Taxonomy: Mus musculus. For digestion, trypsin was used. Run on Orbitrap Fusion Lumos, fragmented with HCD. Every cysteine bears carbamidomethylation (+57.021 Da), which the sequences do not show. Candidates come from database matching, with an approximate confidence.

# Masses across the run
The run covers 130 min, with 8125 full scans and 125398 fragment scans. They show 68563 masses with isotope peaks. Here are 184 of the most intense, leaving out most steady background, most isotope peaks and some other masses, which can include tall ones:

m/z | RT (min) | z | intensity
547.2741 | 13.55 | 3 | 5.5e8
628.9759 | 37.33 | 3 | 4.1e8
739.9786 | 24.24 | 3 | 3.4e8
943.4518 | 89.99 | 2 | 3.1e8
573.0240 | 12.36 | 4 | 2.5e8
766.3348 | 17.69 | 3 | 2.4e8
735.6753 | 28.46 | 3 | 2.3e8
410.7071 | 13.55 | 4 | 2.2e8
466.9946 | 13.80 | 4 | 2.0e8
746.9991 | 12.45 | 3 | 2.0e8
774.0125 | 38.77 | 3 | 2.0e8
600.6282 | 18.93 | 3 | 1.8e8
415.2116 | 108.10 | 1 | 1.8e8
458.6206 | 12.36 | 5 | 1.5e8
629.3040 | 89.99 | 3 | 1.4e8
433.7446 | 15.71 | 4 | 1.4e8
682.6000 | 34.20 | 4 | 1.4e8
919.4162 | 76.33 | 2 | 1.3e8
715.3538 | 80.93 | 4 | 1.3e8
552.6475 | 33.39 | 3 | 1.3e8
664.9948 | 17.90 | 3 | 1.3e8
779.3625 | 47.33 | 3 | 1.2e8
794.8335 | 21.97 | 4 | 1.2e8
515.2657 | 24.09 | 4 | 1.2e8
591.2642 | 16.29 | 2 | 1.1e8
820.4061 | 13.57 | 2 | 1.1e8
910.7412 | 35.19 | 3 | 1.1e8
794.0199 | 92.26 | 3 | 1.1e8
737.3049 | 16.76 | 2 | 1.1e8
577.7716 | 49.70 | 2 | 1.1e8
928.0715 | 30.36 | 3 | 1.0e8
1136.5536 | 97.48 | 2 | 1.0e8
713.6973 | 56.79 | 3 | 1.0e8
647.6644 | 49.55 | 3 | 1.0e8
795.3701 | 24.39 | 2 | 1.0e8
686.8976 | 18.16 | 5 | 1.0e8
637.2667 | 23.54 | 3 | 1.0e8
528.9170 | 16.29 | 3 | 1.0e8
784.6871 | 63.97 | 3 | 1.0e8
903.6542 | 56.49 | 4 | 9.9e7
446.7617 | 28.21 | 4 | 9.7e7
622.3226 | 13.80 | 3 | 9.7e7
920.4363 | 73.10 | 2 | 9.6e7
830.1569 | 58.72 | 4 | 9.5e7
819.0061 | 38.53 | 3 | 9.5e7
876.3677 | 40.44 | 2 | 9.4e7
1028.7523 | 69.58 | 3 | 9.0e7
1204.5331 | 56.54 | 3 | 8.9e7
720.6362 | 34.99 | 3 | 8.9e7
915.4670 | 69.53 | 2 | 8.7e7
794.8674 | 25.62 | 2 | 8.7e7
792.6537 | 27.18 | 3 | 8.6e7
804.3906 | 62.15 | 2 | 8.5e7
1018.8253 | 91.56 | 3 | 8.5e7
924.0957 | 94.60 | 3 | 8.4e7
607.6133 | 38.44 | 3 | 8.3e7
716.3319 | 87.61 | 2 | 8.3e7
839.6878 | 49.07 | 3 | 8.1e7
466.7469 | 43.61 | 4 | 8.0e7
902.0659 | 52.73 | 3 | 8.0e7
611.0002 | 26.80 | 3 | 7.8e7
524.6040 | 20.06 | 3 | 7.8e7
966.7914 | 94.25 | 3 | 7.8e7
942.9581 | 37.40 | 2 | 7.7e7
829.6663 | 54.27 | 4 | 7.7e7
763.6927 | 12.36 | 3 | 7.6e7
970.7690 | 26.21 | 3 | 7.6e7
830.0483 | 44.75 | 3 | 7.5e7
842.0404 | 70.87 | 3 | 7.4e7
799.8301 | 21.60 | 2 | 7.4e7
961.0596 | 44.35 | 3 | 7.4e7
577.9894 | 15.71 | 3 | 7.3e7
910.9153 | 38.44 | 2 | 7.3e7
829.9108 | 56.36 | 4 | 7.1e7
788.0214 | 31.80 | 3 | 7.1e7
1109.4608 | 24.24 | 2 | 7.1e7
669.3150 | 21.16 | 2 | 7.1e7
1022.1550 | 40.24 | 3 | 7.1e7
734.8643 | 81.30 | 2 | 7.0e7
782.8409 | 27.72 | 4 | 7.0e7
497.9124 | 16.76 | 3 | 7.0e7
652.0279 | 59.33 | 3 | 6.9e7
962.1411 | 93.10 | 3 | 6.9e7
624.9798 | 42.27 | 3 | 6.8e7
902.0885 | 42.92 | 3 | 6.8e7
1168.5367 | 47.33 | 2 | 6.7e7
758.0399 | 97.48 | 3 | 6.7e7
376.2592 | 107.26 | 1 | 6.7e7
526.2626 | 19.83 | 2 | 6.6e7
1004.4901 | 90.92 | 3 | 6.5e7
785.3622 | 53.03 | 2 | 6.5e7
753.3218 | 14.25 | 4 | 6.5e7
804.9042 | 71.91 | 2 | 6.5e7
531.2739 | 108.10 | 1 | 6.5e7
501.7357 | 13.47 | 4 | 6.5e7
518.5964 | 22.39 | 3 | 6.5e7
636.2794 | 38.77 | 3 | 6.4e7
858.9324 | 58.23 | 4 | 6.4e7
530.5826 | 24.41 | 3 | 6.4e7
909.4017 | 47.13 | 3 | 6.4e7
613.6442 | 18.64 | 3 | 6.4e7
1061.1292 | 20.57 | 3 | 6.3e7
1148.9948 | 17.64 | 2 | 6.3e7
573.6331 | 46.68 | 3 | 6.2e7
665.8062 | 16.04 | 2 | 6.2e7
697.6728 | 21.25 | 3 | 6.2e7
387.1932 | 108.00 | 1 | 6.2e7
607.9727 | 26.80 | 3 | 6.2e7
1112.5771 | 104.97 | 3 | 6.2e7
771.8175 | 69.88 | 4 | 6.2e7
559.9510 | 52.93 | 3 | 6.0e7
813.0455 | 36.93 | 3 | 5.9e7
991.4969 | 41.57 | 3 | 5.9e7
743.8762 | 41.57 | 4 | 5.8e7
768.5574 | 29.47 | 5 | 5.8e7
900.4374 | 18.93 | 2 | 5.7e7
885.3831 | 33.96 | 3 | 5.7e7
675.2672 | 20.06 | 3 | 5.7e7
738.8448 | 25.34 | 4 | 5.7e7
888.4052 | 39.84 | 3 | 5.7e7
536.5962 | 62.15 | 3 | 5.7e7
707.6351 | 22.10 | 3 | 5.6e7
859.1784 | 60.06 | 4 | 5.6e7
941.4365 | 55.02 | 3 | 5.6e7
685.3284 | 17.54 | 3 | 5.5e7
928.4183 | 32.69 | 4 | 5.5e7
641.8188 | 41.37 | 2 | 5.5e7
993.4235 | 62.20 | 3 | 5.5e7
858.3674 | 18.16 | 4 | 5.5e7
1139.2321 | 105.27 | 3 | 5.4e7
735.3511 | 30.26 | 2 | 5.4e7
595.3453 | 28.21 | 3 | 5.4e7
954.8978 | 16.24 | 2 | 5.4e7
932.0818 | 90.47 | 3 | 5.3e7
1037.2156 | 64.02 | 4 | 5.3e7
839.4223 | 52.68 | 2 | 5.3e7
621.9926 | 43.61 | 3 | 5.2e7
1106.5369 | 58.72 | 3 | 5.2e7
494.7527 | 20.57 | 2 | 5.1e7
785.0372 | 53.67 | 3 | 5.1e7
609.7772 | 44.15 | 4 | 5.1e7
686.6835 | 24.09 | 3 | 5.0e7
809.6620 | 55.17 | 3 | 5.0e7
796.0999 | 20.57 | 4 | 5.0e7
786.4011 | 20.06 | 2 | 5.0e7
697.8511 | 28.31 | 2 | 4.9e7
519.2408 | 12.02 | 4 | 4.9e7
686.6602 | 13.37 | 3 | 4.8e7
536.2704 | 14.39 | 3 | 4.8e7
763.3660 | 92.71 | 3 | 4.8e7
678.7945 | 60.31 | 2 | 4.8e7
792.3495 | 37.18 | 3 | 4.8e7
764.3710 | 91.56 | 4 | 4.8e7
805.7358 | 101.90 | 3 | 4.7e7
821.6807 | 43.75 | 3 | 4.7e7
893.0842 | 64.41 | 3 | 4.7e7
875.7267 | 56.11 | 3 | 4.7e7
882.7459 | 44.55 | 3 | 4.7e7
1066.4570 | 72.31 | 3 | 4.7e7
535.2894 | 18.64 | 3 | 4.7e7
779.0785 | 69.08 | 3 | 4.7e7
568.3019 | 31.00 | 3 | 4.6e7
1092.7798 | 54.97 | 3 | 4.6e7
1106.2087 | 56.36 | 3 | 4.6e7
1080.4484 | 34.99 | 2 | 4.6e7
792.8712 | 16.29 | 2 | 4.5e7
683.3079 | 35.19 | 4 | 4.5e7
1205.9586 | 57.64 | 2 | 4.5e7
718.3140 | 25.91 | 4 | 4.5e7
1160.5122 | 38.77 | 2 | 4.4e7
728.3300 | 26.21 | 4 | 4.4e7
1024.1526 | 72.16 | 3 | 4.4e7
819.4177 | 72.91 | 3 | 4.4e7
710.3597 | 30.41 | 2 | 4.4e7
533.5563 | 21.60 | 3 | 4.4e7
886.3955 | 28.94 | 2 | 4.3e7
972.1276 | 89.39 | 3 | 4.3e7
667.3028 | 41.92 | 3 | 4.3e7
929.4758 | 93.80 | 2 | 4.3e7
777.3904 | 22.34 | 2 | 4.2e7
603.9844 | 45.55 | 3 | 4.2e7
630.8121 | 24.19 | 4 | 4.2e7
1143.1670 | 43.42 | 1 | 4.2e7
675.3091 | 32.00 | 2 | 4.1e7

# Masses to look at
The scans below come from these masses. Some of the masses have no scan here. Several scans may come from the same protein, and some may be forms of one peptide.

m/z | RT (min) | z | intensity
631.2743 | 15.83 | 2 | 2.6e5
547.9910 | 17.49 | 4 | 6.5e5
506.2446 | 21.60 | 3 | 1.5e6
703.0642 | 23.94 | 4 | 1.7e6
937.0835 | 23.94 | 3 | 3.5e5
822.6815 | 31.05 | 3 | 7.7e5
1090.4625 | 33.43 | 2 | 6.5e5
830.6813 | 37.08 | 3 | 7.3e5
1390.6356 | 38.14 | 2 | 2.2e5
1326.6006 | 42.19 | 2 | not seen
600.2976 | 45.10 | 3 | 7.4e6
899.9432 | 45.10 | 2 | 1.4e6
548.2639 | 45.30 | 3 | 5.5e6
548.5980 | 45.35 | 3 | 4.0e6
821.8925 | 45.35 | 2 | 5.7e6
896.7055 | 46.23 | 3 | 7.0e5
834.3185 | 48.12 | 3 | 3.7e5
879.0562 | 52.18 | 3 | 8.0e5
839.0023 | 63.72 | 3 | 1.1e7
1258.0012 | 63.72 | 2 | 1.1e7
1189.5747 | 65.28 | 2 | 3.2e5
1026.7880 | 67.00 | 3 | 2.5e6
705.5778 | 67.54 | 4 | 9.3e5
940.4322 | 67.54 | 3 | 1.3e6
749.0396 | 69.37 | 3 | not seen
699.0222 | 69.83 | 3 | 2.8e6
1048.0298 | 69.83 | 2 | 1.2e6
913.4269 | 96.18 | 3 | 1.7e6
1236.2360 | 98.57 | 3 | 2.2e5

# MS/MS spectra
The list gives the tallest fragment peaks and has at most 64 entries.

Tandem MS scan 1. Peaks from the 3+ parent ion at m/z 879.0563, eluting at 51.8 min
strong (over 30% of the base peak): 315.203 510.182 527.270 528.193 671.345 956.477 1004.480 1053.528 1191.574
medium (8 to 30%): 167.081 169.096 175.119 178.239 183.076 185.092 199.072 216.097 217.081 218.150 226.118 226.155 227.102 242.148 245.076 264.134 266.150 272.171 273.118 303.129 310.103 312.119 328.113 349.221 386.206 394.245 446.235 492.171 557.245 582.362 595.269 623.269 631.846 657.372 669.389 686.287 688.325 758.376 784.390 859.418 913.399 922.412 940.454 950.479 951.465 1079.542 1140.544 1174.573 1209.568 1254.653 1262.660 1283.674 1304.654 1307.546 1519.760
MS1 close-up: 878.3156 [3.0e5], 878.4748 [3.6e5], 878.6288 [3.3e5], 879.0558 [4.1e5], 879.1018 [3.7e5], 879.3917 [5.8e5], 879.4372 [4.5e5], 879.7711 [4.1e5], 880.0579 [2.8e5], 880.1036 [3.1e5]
Rank 1: [-17.0265]-QAEDTISNASSQLS[+79.9663]SPPTSPQSSPR
Certainty: about even, 50%
Other candidates: [-17.0265]-QAEDTISNASSQLSS[+79.9663]PPTSPQSSPR, about even, 40%; [-17.0265]-QAEDTISNASS[+79.9663]QLSSPPTSPQSSPR, less likely, 5%
From: Rap guanine nucleotide exchange factor 2 (Rapgef2, Q8CHG7)
Matched peaks, assuming the first: 528.193 is b5 | 510.182 is b5-H2O | 671.345 is y6 | 1053.528 is y10 | 956.477 is y9 | 527.270 is y10++ | 272.171 is y2 | 216.097 is int SQ | 623.269 is b6-H2O | 758.376 is y7 | 446.235 is y4 | 217.081 is int DT | 859.418 is y8 | 226.118 is int PQ | 175.119 is y1 | 183.076 is b2 | 312.119 is b3 | 199.072 is int DT-H2O | 303.129 is int SSQ | 242.148 is int QL | 185.092 is int SP | 167.081 is int SP-H2O | 273.118 is int SNA | 245.076 is int ED | 1307.546 is y12

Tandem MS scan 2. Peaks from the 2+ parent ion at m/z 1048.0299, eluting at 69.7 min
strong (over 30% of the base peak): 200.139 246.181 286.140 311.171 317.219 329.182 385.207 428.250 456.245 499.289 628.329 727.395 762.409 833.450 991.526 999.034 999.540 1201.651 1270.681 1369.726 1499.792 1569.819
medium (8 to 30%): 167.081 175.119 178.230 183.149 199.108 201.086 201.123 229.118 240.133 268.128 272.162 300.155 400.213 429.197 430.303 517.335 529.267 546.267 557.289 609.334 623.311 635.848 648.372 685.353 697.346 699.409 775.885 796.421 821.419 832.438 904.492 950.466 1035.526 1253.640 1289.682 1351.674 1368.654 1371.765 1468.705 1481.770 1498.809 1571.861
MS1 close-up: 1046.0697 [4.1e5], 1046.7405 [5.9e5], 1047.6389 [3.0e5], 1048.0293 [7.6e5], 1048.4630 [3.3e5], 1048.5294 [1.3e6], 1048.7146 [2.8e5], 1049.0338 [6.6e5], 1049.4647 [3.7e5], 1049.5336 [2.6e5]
Rank 1: AKEVAEVS[+79.9663]PLSAANMSIAVK
Certainty: almost certain, 99%
From: Voltage-dependent P/Q-type calcium channel subunit alpha-1A (Cacna1a, P97445)
Matched peaks: 1201.651 is y12 | 999.540 is precursor-H3PO4++ isotope | 1369.726 is y14-H3PO4 | 329.182 is b3 | 991.526 is y10 | 428.250 is b4 | 317.219 is y3 | 628.329 is b6 | 999.034 is precursor-H3PO4++ | 1270.681 is y13-H3PO4 | 1569.819 is y16-H3PO4 | 727.395 is b7 | 200.139 is b2 | 762.409 is y7 | 499.289 is b5 | 246.181 is y2 | 311.171 is b3-H2O | 833.450 is y8 | 517.335 is y5 | 429.197 is int EVAE | 430.303 is y4 | 904.492 is y9 | 300.155 is int EVA | 1368.654 is y13 | 796.421 is b8-H3PO4 | 648.372 is y6 | 1498.809 is y15-H3PO4 | 201.086 is int AE | 229.118 is int EV | 272.162 is int LSA | 635.848 is y13-H3PO4++ | 201.123 is int LS

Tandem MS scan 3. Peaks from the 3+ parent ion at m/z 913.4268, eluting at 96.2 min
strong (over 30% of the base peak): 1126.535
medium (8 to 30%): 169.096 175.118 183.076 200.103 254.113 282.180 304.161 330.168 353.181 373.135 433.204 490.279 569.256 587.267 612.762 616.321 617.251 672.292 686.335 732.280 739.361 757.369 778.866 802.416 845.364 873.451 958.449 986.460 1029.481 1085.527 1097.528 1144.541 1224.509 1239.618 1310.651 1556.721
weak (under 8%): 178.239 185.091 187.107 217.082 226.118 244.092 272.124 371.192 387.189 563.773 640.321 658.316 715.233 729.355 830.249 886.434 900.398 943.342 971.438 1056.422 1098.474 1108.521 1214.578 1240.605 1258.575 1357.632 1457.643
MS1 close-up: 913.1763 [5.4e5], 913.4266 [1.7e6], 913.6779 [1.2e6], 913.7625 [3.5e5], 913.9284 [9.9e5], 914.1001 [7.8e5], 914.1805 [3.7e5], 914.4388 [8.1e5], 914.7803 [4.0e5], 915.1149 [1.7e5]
Rank 1: TDLLNPEEAEDQLADIASVGS[+79.9663]PFAR
Certainty: highly likely, 85%
Other candidates: none of these, less likely, 15%
From: Voltage-dependent P/Q-type calcium channel subunit alpha-1A (Cacna1a, P97445)
Matched peaks: 175.118 is y1 | 490.279 is y4 | 616.321 is y6-H3PO4 | 873.451 is y9-H3PO4 | 802.416 is y8-H3PO4 | 330.168 is b3 | 900.398 is y8 | 971.438 is y9 | 217.082 is b2

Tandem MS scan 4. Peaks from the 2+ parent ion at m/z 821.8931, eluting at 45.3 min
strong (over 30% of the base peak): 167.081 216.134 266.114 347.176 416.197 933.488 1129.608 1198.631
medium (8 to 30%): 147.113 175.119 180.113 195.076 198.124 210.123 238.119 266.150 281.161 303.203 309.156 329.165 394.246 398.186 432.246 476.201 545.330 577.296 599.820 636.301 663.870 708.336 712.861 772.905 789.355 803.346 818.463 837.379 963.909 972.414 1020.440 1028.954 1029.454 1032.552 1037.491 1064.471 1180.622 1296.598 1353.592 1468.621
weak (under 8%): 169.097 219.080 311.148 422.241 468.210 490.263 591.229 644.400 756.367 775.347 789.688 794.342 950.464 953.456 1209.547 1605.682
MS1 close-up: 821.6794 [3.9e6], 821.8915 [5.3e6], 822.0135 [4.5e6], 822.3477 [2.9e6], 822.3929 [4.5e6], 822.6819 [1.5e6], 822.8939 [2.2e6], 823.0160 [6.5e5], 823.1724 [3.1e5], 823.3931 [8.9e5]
Rank 1: MSKS[+79.9663]PVDSSVLEGVK
Certainty: almost certain, 99%
From: PEX5-related protein (Pex5l, Q8C437)
Matched peaks: 1198.631 is y12-H3PO4 | 1129.608 is y11 | 216.134 is int SK | 416.197 is b4-H3PO4 | 933.488 is y9 | 347.176 is b3 | 818.463 is y8 | 545.330 is y5 | 772.905 is precursor-H3PO4++ | 303.203 is y3 | 198.124 is int SK-H2O | 432.246 is y4 | 599.820 is y12-H3PO4++ | 1296.598 is y12 | 147.113 is y1 | 1032.552 is y10 | 329.165 is b3-H2O | 663.870 is y13-H3PO4++ | 712.861 is y13++ | 756.367 is y14++ | 219.080 is b2 | 644.400 is y6

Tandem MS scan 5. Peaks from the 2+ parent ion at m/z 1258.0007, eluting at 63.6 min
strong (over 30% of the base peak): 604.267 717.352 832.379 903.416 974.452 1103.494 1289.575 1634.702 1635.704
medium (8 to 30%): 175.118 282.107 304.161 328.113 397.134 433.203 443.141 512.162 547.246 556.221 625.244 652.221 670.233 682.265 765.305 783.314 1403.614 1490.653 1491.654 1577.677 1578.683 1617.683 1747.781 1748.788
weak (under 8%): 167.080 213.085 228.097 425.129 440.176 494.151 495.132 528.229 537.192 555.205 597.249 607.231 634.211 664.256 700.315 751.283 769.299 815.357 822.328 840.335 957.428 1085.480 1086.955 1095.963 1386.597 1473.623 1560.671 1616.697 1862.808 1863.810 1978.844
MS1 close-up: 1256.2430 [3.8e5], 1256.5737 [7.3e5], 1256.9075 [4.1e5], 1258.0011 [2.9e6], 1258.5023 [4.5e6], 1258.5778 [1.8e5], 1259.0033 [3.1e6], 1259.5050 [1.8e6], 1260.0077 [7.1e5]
Rank 1: SAS[+79.9663]PDDDLGSSNWEAADLGNEER
Certainty: highly likely, 95%
From: Small acidic protein (Smap, Q9R0P4)
Matched peaks: 717.352 is y6 | 974.452 is y9 | 604.267 is y5 | 1635.704 is y15 isotope | 832.379 is y7 | 1103.494 is y10 | 1634.702 is y15 | 903.416 is y8 | 1289.575 is y11 | 443.141 is int PDDD | 1491.654 is y13 isotope | 175.118 is y1 | 1490.653 is y13 | 304.161 is y2 | 1578.683 is y14 isotope | 1403.614 is y12 | 1577.677 is y14 | 783.314 is b8-H3PO4 | 670.233 is b7-H3PO4 | 328.113 is int PDD | 1748.788 is y16 isotope | 1747.781 is y16 | 547.246 is y4 | 1617.683 is y15-NH3 | 433.203 is y3 | 556.221 is int PDDDL | 1085.480 is y10-H2O | 1863.810 is y17 isotope | 555.205 is b6-H3PO4 | 840.335 is b9-H3PO4 | 228.097 is b3-H3PO4 | 1862.808 is y17 | 1473.623 is y13-NH3 | 815.357 is y7-NH3 | 213.085 is int PD | 440.176 is b5-H3PO4 | 1086.955 is y20-NH3++ | 1386.597 is y12-NH3 | 1616.697 is y15-H2O | 957.428 is y9-NH3

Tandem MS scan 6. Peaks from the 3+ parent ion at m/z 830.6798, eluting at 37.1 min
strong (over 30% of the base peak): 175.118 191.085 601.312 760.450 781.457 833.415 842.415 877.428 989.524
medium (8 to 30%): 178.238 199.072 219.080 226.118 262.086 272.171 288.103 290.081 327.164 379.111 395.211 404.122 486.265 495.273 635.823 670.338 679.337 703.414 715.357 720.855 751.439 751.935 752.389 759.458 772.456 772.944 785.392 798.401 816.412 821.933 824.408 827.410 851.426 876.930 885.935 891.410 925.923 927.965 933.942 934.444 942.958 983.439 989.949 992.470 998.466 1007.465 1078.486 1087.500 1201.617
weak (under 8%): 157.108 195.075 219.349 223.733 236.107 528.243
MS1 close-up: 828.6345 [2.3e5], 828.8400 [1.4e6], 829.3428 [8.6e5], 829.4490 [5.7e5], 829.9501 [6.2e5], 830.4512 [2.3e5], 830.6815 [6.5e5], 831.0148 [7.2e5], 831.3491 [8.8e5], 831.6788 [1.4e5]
Rank 1: SMCENSPQTSS[+79.9663]PDLSSEELRR
Certainty: almost certain, 98%
From: Ataxin-3 (Atxn3, Q9CVD2)
Matched peaks: 842.415 is y15-H3PO4++ | 601.312 is y10++ | 191.085 is a2 | 175.118 is y1 | 989.524 is y8 | 495.273 is y8++ | 942.958 is y17-H3PO4++ | 1201.617 is y10 | 1087.500 is y19-H3PO4++ | 885.935 is y16-H3PO4++ | 891.410 is y15++ | 404.122 is int CEN | 679.337 is y12-H3PO4++ | 219.080 is b2 | 635.823 is y11-H3PO4++ | 925.923 is y16-H2O++ | 1007.465 is y18-H3PO4++ | 327.164 is int PQT | 379.111 is b3 | 983.439 is y17-NH3++ | 395.211 is y6++ | 486.265 is y8-H2O++ | 157.108 is y1-H2O

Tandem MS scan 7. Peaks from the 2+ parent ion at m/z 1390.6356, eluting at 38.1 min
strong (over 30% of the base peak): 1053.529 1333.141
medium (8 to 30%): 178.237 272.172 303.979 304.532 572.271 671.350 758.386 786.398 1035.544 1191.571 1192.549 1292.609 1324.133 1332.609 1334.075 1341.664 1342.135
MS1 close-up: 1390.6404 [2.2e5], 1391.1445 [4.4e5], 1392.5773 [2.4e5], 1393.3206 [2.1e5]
Rank 1: KQAEDTISNASSQLSS[+79.9663]PPTSPQSSPR
Certainty: about even, 45%
Other candidates: none of these, about even, 55%
From: Rap guanine nucleotide exchange factor 2 (Rapgef2, Q8CHG7), if the peptide is right
Matched peaks: 1053.529 is y10 | 671.350 is y6 | 758.386 is y7 | 272.172 is y2 | 1341.664 is precursor-H3PO4++ | 572.271 is b5 | 786.398 is b7

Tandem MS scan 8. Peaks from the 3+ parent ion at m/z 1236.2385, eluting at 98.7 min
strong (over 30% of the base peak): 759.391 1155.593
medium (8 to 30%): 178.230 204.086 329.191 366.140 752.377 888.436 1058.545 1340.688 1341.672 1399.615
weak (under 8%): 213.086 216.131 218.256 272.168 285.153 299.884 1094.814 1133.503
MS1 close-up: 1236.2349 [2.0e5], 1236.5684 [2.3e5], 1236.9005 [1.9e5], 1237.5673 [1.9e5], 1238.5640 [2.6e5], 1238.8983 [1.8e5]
Rank 1: SKS[+79.9663]LSMNTELASMGSEIFSGTQGQPGIEPWFGPR
Certainty: less likely, 25%
Other candidates: SKSLS[+79.9663]MNTELASMGSEIFSGTQGQPGIEPWFGPR, less likely, 10%; S[+79.9663]KSLSMNTELASMGSEIFSGTQGQPGIEPWFGPR, less likely, 10%; SKSLSMNTELAS[+79.9663]MGSEIFSGTQGQPGIEPWFGPR, less likely, 10%; none of these, about even, 45%
From: G-protein coupled receptor-associated sorting protein 2 (Gprasp2, Q8BUY8), if the peptide is right
Matched peaks, assuming the first: 1155.593 is y10 | 759.391 is y6 | 888.436 is y7 | 1340.688 is y12 | 1058.545 is y9 | 329.191 is y3 | 216.131 is b2 | 285.153 is b3-H3PO4 | 272.168 is y2

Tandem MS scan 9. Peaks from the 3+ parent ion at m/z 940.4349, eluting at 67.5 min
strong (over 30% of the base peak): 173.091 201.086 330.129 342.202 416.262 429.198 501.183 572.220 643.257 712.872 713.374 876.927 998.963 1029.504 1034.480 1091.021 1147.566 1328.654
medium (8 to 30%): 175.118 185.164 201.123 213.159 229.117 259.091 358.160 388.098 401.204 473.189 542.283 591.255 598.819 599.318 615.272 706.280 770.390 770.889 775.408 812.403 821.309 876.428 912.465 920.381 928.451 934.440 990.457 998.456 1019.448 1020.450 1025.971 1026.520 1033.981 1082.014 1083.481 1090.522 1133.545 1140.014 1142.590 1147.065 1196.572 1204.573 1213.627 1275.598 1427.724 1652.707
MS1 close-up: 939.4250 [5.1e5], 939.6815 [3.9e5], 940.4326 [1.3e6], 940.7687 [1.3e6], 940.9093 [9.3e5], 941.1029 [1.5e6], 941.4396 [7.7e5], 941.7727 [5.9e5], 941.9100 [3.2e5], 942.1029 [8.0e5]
Rank 1: AEEVILAEDET[+79.9663]DVEQRHPFDGALR
Certainty: almost certain, 99%
From: Voltage-dependent P/Q-type calcium channel subunit alpha-1A (Cacna1a, P97445)
Matched peaks: 330.129 is b3 | 416.262 is y4 | 201.086 is b2 | 429.198 is b4 | 876.927 is y15-H3PO4++ isotope | 713.374 is y12++ isotope | 712.872 is y12++ | 173.091 is a2 | 342.202 is int EVI | 934.440 is precursor-H2O+++ | 175.118 is y1 | 876.428 is y15-H3PO4++ | 775.408 is y7 | 1033.981 is y18-H3PO4++ | 770.889 is y13++ isotope | 401.204 is a4 | 912.465 is y8 | 1090.522 is y19-H3PO4++ | 542.283 is b5 | 1147.065 is y20-H3PO4++ | 770.390 is y13++ | 998.456 is y17-H3PO4++ | 598.819 is y10++ | 358.160 is int EEV

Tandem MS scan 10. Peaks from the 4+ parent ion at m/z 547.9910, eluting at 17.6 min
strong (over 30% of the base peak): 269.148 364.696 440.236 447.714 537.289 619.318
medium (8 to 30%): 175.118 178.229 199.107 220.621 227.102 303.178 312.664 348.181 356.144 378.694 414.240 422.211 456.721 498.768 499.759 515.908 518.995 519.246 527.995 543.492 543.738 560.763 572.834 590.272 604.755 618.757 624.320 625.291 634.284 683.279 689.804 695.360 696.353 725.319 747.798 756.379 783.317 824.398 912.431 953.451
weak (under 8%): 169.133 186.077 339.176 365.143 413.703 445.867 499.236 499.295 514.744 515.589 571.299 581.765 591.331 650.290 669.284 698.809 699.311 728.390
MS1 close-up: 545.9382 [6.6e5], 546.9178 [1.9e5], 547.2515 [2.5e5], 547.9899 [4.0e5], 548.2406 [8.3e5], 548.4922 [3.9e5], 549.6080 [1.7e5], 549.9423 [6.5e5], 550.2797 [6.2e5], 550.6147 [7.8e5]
Rank 1: FRVSEHSS[+79.9663]PEEEASPHQR
Certainty: highly likely, 95%
Other candidates: FRVSEHS[+79.9663]SPEEEASPHQR, less likely, 5%
From: Protein phosphatase 1 regulatory subunit 1B (Ppp1r1b, Q60829)
Matched peaks, assuming the first: 537.289 is y4 | 269.148 is y4++ | 619.318 is b5 | 440.236 is y3 | 747.798 is b12++ | 624.320 is y5 | 683.279 is b11++ | 756.379 is b6 | 378.694 is b6++ | 543.738 is precursor-NH3++++ | 456.721 is b8-H3PO4++ | 175.118 is y1 | 590.272 is y10++ | 695.360 is y6 | 220.621 is y3++ | 618.757 is b10++ | 912.431 is b8-H3PO4 | 303.178 is y2 | 422.211 is b7++ | 953.451 is y8 | 824.398 is y7 | 783.317 is b13++ | 543.492 is precursor-H2O++++ | 634.284 is b11-H3PO4++ | 356.144 is int PEE | 348.181 is y6++ | 199.107 is int PE-CO | 312.664 is y5++ | 227.102 is int PE | 699.311 is b12-H3PO4++ isotope | 413.703 is b7-NH3++ | 698.809 is b12-H3PO4++ | 339.176 is y6-H2O++ | 581.765 is y10-NH3++

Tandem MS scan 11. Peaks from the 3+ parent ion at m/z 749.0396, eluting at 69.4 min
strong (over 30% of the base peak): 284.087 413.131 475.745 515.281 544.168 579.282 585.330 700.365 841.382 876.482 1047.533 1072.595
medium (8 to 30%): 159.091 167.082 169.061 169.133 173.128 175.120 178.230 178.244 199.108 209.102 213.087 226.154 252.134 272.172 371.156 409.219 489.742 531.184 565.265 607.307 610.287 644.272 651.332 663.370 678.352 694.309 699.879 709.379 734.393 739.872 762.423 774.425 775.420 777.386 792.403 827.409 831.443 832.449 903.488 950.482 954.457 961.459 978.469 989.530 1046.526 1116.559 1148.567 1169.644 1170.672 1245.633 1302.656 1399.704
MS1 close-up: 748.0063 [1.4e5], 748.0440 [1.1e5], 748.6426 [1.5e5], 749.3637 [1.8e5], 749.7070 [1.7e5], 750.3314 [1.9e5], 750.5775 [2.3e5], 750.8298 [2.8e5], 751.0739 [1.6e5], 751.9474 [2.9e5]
Rank 1: AHLSNSVT[+79.9663]WPPVNVGSATVTK
Certainty: more likely than not, 75%
Other candidates: AHLSNS[+79.9663]VTWPPVNVGSATVTK, less likely, 20%
From: G-protein coupled receptor-associated sorting protein 2 (Gprasp2, Q8BUY8)
Matched peaks, assuming the first: 585.330 is y12++ | 1072.595 is y11 | 876.482 is y9 | 1169.644 is y12 | 792.403 is b8-H3PO4 | 159.091 is immonium W | 663.370 is y7 | 978.469 is b9-H3PO4 | 950.482 is b19-H3PO4++ | 489.742 is b9-H3PO4++ | 409.219 is b4 | 209.102 is b2 | 762.423 is y8 | 610.287 is b6

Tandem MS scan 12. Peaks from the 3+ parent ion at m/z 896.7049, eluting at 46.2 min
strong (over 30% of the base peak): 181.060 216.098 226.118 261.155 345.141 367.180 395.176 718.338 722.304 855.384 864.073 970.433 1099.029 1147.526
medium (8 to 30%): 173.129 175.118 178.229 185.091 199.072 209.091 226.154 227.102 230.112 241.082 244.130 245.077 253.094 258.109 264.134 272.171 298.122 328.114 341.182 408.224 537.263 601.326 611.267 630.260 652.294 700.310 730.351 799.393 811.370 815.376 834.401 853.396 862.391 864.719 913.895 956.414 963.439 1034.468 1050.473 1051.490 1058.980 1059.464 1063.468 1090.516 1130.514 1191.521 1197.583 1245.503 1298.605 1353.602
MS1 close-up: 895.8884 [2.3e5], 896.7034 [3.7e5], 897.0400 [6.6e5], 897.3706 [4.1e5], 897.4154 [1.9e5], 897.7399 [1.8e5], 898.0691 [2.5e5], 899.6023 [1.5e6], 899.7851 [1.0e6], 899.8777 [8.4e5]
Rank 1: SQEEPKDTFEHDPSES[+79.9663]IDEFNK
Certainty: highly likely, 95%
From: Bcl-2-associated transcription factor 1 (Bclaf1, Q8K019)
Matched peaks: 216.098 is b2 | 1147.526 is y10-H3PO4 | 345.141 is b3 | 722.304 is b12++ | 718.338 is int PKDTFE | 261.155 is y2 | 1050.473 is y9-H3PO4 | 537.263 is y4 | 1058.980 is y18-H3PO4++ | 1191.521 is b10 | 652.294 is y5 | 244.130 is y2-NH3 | 408.224 is y3 | 1245.503 is y10 | 963.439 is y8-H3PO4 | 700.310 is y12-H3PO4++ | 328.114 is b3-NH3 | 341.182 is int PKD | 199.072 is b2-NH3 | 834.401 is y7-H3PO4

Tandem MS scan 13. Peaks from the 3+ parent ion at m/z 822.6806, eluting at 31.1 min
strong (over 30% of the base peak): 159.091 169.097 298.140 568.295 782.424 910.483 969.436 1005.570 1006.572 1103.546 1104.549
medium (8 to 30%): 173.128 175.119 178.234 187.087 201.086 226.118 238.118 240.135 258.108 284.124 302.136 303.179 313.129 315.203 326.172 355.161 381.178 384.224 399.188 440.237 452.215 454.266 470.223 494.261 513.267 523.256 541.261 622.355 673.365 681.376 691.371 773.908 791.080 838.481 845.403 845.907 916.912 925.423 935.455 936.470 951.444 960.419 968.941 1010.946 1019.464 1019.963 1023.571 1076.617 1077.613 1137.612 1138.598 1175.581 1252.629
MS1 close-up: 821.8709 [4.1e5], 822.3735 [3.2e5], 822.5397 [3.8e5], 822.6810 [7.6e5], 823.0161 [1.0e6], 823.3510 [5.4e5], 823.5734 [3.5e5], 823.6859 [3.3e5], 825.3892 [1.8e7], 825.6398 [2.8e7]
Rank 1: GSWTSCSSGS[+79.9663]HDNIQTIQHQR
Certainty: less likely, 35%
Other candidates: GSWTSCS[+79.9663]SGSHDNIQTIQHQR, less likely, 35%; GSWTSCSS[+79.9663]GSHDNIQTIQHQR, less likely, 30%
From: Rap guanine nucleotide exchange factor 2 (Rapgef2, Q8CHG7)
Matched peaks, assuming the first: 159.091 is immonium W | 910.483 is y7 | 969.436 is y17-H3PO4++ isotope | 1005.570 is y8-H2O | 568.295 is y4 | 782.424 is y6 | 1019.963 is y18-H3PO4++ isotope | 968.941 is y17-H3PO4++ | 440.237 is y3 | 1023.571 is y8 | 845.907 is y15-H3PO4++ isotope | 925.423 is y16-H3PO4++ | 175.119 is y1 | 1137.612 is y9 | 1019.464 is y18-H3PO4++ | 313.129 is b3-H2O | 1252.629 is y10 | 845.403 is y15-H3PO4++ | 681.376 is y5 | 303.179 is y2

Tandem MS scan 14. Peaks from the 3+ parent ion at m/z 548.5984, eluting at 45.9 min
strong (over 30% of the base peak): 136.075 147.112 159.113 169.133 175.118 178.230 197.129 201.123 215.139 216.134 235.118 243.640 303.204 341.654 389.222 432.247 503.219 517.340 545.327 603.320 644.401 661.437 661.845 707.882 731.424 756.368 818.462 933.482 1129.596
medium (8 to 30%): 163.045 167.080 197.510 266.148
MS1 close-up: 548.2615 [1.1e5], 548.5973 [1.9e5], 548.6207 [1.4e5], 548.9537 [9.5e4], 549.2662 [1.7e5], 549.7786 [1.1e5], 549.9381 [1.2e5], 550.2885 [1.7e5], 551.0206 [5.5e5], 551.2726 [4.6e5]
Rank 1: MSKS[+79.9663]PVDSSVLEGVK at M+1
Certainty: highly likely, 85%
Other candidates: MS[+79.9663]KSPVDSSVLEGVK at M+1, less likely, 15%
From: PEX5-related protein (Pex5l, Q8C437)
Matched peaks, assuming the first: 545.327 is y5 | 933.482 is y9 | 147.112 is y1 | 731.424 is y7 | 303.204 is y3 | 432.247 is y4 | 818.462 is y8 | 1129.596 is y11 | 644.401 is y6 | 756.368 is y14++

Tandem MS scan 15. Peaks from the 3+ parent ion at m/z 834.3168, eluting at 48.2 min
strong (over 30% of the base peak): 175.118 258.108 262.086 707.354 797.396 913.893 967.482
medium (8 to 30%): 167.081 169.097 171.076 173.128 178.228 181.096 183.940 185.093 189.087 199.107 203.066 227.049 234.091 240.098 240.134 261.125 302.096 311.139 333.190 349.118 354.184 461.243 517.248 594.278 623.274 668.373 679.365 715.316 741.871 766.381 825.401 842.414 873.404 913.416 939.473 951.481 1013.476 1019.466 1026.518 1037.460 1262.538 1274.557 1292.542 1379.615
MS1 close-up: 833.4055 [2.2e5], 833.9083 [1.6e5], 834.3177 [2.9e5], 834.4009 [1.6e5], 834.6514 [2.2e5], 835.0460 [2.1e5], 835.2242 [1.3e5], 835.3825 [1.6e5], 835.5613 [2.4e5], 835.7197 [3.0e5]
Rank 1: TCSLGEDIHAS[+79.9663]DSS[+79.9663]DSAFQSAR
Certainty: about even, 45%
Other candidates: TCSLGEDIHAS[+79.9663]DS[+79.9663]SDSAFQSAR, less likely, 30%; none of these, less likely, 25%
From: Prickle-like protein 1 (Prickle1, Q3U5C7), if the peptide is right
Matched peaks, assuming the first: 175.118 is y1 | 262.086 is b2 | 766.381 is y7 | 679.365 is y6 | 1037.460 is y10-H3PO4 | 333.190 is y3 | 461.243 is y4 | 302.096 is int GED | 234.091 is a2 | 349.118 is b3

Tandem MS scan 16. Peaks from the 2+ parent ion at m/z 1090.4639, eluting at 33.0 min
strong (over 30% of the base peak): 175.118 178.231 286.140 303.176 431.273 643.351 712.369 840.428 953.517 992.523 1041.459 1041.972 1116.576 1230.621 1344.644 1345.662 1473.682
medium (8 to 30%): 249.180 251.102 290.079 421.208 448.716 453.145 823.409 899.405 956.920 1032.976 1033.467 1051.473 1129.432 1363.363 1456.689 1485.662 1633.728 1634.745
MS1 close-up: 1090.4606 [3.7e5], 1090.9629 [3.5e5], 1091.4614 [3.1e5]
Rank 1: VADYCENNYIQS[+79.9663]PDKQR
Certainty: almost certain, 99%
From: Abl interactor 2 (Abi2, P62484)
Matched peaks: 643.351 is y5 | 286.140 is b3 | 431.273 is y3 | 840.428 is y7-H3PO4 | 953.517 is y8-H3PO4 | 712.369 is y6-H3PO4 | 303.176 is y2 | 1041.459 is precursor-H3PO4++ | 1473.682 is y12-H3PO4 | 175.118 is y1 | 1116.576 is y9-H3PO4 | 1230.621 is y10-H3PO4 | 1344.644 is y11-H3PO4 | 1051.473 is y8 | 1033.467 is y8-H2O | 1129.432 is b9 | 1634.745 is y13-H3PO4 isotope | 290.079 is int CE | 1633.728 is y13-H3PO4 | 453.145 is int YCE

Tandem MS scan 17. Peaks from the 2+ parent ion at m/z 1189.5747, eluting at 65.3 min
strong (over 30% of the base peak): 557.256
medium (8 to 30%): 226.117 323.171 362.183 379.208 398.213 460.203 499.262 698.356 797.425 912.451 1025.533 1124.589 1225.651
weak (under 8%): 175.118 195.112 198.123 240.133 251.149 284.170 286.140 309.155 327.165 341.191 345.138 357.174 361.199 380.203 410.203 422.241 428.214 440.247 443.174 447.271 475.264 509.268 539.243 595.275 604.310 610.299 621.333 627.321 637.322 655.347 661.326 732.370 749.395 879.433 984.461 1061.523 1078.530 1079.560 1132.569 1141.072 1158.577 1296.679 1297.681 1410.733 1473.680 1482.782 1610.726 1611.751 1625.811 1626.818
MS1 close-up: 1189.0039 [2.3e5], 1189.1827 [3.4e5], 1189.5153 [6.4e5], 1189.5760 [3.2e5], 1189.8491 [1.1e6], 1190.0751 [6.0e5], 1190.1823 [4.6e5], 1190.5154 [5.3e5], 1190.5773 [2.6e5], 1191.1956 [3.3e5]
Rank 1: S[+79.9663]LGSLSQGSANATVLDVAQTGGHK
Certainty: about even, 60%
Other candidates: SLGS[+79.9663]LSQGSANATVLDVAQTGGHK, less likely, 25%; SLGSLS[+79.9663]QGSANATVLDVAQTGGHK, less likely, 10%
From: Rap guanine nucleotide exchange factor 2 (Rapgef2, Q8CHG7)
Matched peaks, assuming the first: 912.451 is y9 | 698.356 is y7 | 1025.533 is y10 | 499.262 is y5 | 797.425 is y8 | 1225.651 is y12 | 1124.589 is y11 | 398.213 is y4 | 240.133 is b3-H3PO4 | 1626.818 is y17 isotope | 327.165 is b4-H3PO4 | 1625.811 is y17 | 1410.733 is y14 | 1297.681 is y13 isotope | 1296.679 is y13 | 627.321 is y6 | 440.247 is b5-H3PO4 | 284.170 is y2 | 610.299 is y6-NH3 | 286.140 is int DVA | 380.203 is y4-H2O | 655.347 is b7-H3PO4 | 984.461 is b11-H3PO4 | 341.191 is y3

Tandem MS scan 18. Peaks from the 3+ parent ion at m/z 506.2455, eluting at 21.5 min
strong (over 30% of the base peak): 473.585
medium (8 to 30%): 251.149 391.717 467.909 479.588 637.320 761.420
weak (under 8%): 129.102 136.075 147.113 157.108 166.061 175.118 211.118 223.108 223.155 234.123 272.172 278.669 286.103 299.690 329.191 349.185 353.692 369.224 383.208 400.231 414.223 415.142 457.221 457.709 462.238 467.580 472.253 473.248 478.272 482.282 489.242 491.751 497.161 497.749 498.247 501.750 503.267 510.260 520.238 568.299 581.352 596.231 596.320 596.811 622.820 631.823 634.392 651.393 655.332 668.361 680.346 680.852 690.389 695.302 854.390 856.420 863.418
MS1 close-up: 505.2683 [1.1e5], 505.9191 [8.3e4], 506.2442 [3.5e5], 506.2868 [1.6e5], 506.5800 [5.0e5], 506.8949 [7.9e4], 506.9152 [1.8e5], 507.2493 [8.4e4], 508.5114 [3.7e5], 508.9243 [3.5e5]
Rank 1: RAWPGS[+79.9663]PERAPGR
Certainty: almost certain, 99%
From: Voltage-dependent P/Q-type calcium channel subunit alpha-1A (Cacna1a, P97445)
Matched peaks: 473.585 is precursor-H3PO4+++ | 391.717 is y7++ | 637.320 is b6-H3PO4 | 175.118 is y1 | 631.823 is y12-H3PO4++ | 414.223 is b3 | 503.267 is y10-H3PO4++ | 329.191 is y3 | 278.669 is y5++ | 400.231 is y4 | 622.820 is b12-H3PO4++ | 568.299 is b5 | 383.208 is y4-NH3 | 510.260 is b9-H3PO4++ | 211.118 is b2-NH3 | 157.108 is y1-H2O | 863.418 is b8-H3PO4

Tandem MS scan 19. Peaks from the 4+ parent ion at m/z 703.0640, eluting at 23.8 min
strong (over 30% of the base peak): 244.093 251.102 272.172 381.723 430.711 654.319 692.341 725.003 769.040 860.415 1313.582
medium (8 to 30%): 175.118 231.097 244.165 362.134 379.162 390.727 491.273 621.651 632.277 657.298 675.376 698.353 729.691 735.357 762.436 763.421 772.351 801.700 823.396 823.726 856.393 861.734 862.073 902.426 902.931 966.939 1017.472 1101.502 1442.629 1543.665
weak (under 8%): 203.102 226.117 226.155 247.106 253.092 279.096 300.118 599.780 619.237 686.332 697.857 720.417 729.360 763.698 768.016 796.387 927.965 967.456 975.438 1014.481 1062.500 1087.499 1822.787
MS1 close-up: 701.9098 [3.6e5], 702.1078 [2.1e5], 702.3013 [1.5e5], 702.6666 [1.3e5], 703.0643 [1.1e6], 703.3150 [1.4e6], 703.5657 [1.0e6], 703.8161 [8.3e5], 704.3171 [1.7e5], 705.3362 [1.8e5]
Rank 1: GADYTEPDSPREPPGGAHDPAPRS[+79.9663]PR
Certainty: highly likely, 90%
From: Voltage-dependent P/Q-type calcium channel subunit alpha-1A (Cacna1a, P97445)
Matched peaks: 272.172 is y2 | 381.723 is y7-H3PO4++ | 430.711 is y7++ | 244.093 is b3 | 860.415 is y7 | 725.003 is y20+++ | 762.436 is y7-H3PO4 | 801.700 is y22+++ | 175.118 is y1 | 768.016 is y21+++ | 300.118 is int PDS | 619.237 is b6-H2O | 975.438 is y8

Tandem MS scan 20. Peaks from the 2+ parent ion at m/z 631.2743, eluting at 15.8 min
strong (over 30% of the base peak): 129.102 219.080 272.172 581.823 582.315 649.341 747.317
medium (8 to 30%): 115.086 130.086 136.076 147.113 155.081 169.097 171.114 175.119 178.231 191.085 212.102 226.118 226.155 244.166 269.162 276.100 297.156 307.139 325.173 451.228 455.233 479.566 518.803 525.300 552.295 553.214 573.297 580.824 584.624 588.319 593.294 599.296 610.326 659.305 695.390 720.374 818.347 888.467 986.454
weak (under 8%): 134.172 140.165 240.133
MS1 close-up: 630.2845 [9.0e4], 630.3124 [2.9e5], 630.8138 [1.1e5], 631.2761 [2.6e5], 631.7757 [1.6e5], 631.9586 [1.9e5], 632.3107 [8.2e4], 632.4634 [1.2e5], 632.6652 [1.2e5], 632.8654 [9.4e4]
Rank 1: M[+15.9949]AGPAAPPGGS[+79.9663]PR
Certainty: almost certain, 99%
From: Voltage-dependent P/Q-type calcium channel subunit alpha-1A (Cacna1a, P97445)
Matched peaks: 747.317 is y7 | 649.341 is y7-H3PO4 | 272.172 is y2 | 219.080 is b2 | 888.467 is y10-H3PO4 | 451.228 is b6-CH4SO | 986.454 is y10 | 175.119 is y1 | 226.118 is int AGP | 553.214 is y5 | 720.374 is y8-H3PO4 | 455.233 is y5-H3PO4 | 325.173 is y7-H3PO4++ | 818.347 is y8 | 297.156 is int AGPA | 552.295 is y6-H3PO4 | 155.081 is b2-CH4SO | 276.100 is b3 | 191.085 is a2 | 212.102 is b3-CH4SO | 240.133 is int PAA

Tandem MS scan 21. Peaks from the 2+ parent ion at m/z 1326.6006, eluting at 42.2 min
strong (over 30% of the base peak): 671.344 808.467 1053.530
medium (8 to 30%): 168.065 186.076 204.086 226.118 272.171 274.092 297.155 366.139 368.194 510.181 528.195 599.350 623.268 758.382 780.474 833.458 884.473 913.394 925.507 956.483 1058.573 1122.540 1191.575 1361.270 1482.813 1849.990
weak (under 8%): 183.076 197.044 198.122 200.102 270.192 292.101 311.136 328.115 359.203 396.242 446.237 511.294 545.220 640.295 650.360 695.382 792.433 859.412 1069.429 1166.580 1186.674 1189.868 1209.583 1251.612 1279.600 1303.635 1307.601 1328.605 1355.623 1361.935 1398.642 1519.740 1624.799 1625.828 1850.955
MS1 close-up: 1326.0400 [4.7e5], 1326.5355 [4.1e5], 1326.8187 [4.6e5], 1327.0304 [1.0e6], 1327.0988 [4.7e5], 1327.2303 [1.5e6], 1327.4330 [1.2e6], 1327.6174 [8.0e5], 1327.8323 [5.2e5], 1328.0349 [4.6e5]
Rank 1: QAEDTISNASSQLSS[+79.9663]PPTSPQSSPR
Certainty: highly likely, 95%
From: Rap guanine nucleotide exchange factor 2 (Rapgef2, Q8CHG7)
Matched peaks: 1053.530 is y10 | 671.344 is y6 | 913.394 is b9-NH3 | 272.171 is y2 | 956.483 is y9 | 758.382 is y7 | 528.195 is b5-NH3 | 1122.540 is y11-H3PO4 | 1209.583 is y12-H3PO4 | 545.220 is b5 | 359.203 is y3 | 1624.799 is y16-H3PO4 | 1328.605 is b13-NH3 | 200.102 is b2 | 311.136 is b3-H2O | 446.237 is y4 | 640.295 is b6-H2O | 183.076 is b2-NH3

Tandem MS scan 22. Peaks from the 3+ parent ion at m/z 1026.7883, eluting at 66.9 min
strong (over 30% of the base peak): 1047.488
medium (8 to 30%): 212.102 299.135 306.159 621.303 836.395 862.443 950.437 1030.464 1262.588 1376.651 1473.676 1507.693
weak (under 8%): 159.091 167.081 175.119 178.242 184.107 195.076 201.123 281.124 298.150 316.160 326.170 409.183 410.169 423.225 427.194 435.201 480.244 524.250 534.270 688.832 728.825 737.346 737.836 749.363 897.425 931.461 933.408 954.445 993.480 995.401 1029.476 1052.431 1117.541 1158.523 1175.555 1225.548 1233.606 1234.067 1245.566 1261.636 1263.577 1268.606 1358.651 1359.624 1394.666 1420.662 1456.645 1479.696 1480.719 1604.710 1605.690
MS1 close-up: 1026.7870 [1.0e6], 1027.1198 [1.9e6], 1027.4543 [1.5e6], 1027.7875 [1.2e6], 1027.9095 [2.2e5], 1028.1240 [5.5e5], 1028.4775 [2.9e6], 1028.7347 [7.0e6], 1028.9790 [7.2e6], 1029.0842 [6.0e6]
Rank 1: TGTWS[+79.9663]PERGPPIDMPNSQPNSQSVEMR
Certainty: more likely than not, 65%
Other candidates: T[+79.9663]GTWSPERGPPIDMPNSQPNSQSVEMR, less likely, 15%; TGT[+79.9663]WSPERGPPIDMPNSQPNSQSVEMR, less likely, 15%
From: Voltage-dependent P/Q-type calcium channel subunit alpha-1A (Cacna1a, P97445)
Matched peaks, assuming the first: 1047.488 is y9 | 1376.651 is b13-H3PO4 | 1473.676 is y13 | 212.102 is int PN | 306.159 is y2 | 1262.588 is y11 | 299.135 is int PNS | 836.395 is y7 | 1507.693 is b14-H3PO4 | 950.437 is y8 | 1030.464 is y9-NH3 | 621.303 is y5 | 1359.624 is b12 | 1605.690 is b14 | 159.091 is immonium W | 427.194 is int PNSQ | 175.119 is y1 | 1456.645 is b13-H2O | 1175.555 is y10 | 435.201 is y3 | 954.445 is b9-H3PO4 | 281.124 is int PNS-H2O | 897.425 is b8-H3PO4 | 1029.476 is y9-H2O | 995.401 is b8 | 688.832 is b13-H3PO4++ | 1158.523 is y10-NH3 | 1604.710 is y14 | 524.250 is y9++ | 749.363 is y6 | 1052.431 is b9 | 737.836 is b13++ | 728.825 is b13-H2O++ | 423.225 is int PPID | 1245.566 is y11-NH3 | 1261.636 is b12-H3PO4 | 737.346 is y13++ | 534.270 is y4 | 184.107 is int PN-CO | 326.170 is int PID | 933.408 is y8-NH3

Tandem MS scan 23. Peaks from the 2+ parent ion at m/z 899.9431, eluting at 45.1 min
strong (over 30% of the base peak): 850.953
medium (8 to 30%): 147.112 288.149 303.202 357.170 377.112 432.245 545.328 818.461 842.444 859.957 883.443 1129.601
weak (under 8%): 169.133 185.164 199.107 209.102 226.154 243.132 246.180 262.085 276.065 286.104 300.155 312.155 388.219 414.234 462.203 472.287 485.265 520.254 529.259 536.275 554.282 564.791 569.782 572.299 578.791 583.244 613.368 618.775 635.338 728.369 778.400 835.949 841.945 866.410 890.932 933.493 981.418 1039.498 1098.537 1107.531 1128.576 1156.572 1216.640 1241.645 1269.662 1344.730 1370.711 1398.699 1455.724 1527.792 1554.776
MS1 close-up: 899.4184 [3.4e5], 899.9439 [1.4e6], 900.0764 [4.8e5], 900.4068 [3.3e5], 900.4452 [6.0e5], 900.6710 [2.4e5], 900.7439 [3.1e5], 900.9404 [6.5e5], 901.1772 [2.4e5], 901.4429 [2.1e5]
Relative to scan 4, this peptide measures about 156.10 Da heavier. Recurring here: scan 4's y1, y3, y4, y5, y8, y9 and y11.
Rank 1: RMS[+79.9663]KSPVDSSVLEGVK
Certainty: almost certain, 99%
From: PEX5-related protein (Pex5l, Q8C437)
Matched peaks: 850.953 is precursor-H3PO4++ | 303.202 is y3 | 883.443 is b8-H3PO4 | 147.112 is y1 | 357.170 is b3-H3PO4 | 818.461 is y8 | 1129.601 is y11 | 545.328 is y5 | 288.149 is b2 | 432.245 is y4 | 485.265 is b4-H3PO4 | 728.369 is b14-H3PO4++ | 1156.572 is b11-H3PO4 | 1398.699 is b13-H3PO4 | 1455.724 is b14-H3PO4 | 583.244 is b4 | 1269.662 is b12-H3PO4 | 300.155 is int LEG | 529.259 is b10-H3PO4++ | 414.234 is y4-H2O | 1216.640 is y12 | 246.180 is y2 | 890.932 is precursor-H2O++ | 312.155 is int PVD | 243.132 is int LE | 1554.776 is b15-H3PO4 | 981.418 is b8 | 578.791 is b11-H3PO4++ | 1344.730 is y13 | 635.338 is b12-H3PO4++ | 618.775 is b11-H2O++ | 572.299 is b5-H3PO4 | 933.493 is y9

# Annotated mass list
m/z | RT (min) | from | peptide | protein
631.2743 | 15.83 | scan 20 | M[+15.9949]AGPAAPPGGS[+79.9663]PR | Cacna1a
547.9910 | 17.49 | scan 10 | FRVSEHSS[+79.9663]PEEEASPHQR (site uncertain) | Ppp1r1b
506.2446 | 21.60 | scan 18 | RAWPGS[+79.9663]PERAPGR | Cacna1a
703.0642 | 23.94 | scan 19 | GADYTEPDSPREPPGGAHDPAPRS[+79.9663]PR | Cacna1a
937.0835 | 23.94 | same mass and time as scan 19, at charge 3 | GADYTEPDSPREPPGGAHDPAPRS[+79.9663]PR | Cacna1a
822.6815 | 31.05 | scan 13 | GSWTSCSSGS[+79.9663]HDNIQTIQHQR (site uncertain) | Rapgef2
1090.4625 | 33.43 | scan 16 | VADYCENNYIQS[+79.9663]PDKQR | Abi2
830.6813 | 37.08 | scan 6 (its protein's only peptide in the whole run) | SMCENSPQTSS[+79.9663]PDLSSEELRR | Atxn3 (rests on one peptide)
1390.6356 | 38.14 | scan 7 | KQAEDTISNASSQLSS[+79.9663]PPTSPQSSPR (only a guess) | Rapgef2, if the peptide is right
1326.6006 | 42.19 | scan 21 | QAEDTISNASSQLSS[+79.9663]PPTSPQSSPR | Rapgef2
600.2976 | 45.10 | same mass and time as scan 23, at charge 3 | RMS[+79.9663]KSPVDSSVLEGVK | Pex5l
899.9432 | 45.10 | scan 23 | RMS[+79.9663]KSPVDSSVLEGVK | Pex5l
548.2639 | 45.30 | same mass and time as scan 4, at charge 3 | MSKS[+79.9663]PVDSSVLEGVK | Pex5l
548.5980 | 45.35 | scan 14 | MSKS[+79.9663]PVDSSVLEGVK at M+1 (site uncertain) | Pex5l
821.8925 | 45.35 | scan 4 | MSKS[+79.9663]PVDSSVLEGVK | Pex5l
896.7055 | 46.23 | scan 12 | SQEEPKDTFEHDPSES[+79.9663]IDEFNK | Bclaf1
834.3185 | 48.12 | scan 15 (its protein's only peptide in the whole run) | TCSLGEDIHAS[+79.9663]DSS[+79.9663]DSAFQSAR (only a guess) | Prickle1, if the peptide is right (rests on one peptide)
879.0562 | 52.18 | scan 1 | [-17.0265]-QAEDTISNASSQLS[+79.9663]SPPTSPQSSPR (site uncertain) | Rapgef2
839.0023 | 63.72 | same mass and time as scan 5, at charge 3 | SAS[+79.9663]PDDDLGSSNWEAADLGNEER | Smap
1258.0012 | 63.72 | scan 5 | SAS[+79.9663]PDDDLGSSNWEAADLGNEER | Smap
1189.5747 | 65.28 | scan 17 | S[+79.9663]LGSLSQGSANATVLDVAQTGGHK (site uncertain) | Rapgef2
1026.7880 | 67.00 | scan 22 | TGTWS[+79.9663]PERGPPIDMPNSQPNSQSVEMR (site uncertain) | Cacna1a
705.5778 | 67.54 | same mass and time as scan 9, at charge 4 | AEEVILAEDET[+79.9663]DVEQRHPFDGALR | Cacna1a
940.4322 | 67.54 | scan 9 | AEEVILAEDET[+79.9663]DVEQRHPFDGALR | Cacna1a
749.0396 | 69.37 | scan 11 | AHLSNSVT[+79.9663]WPPVNVGSATVTK (site uncertain) | Gprasp2
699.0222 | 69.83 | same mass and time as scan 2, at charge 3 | AKEVAEVS[+79.9663]PLSAANMSIAVK | Cacna1a
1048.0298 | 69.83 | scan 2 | AKEVAEVS[+79.9663]PLSAANMSIAVK | Cacna1a
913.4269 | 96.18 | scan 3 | TDLLNPEEAEDQLADIASVGS[+79.9663]PFAR | Cacna1a
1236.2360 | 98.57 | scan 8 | SKS[+79.9663]LSMNTELASMGSEIFSGTQGQPGIEPWFGPR (only a guess) | Gprasp2, if the peptide is right

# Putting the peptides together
- Scans 1, 13, 17 and 21: 3 peptides of Rap guanine nucleotide exchange factor 2 (Rapgef2, Q8CHG7). These scans cover residues 930-953, 1101-1125 and 1246-1266 of its 1496 residues. Scan 7 may belong here too.
- Scans 2, 3, 9, 18, 19, 20 and 22: 7 peptides of Voltage-dependent P/Q-type calcium channel subunit alpha-1A (Cacna1a, P97445). These scans cover residues 401-424, 433-457, 745-764, 862-874, 1994-2020, 2263-2275 and 2295-2320 of its 2368 residues.
- Scans 4, 14 and 23: 2 peptides of PEX5-related protein (Pex5l, Q8C437). These scans cover residues 384-399 of its 567 residues.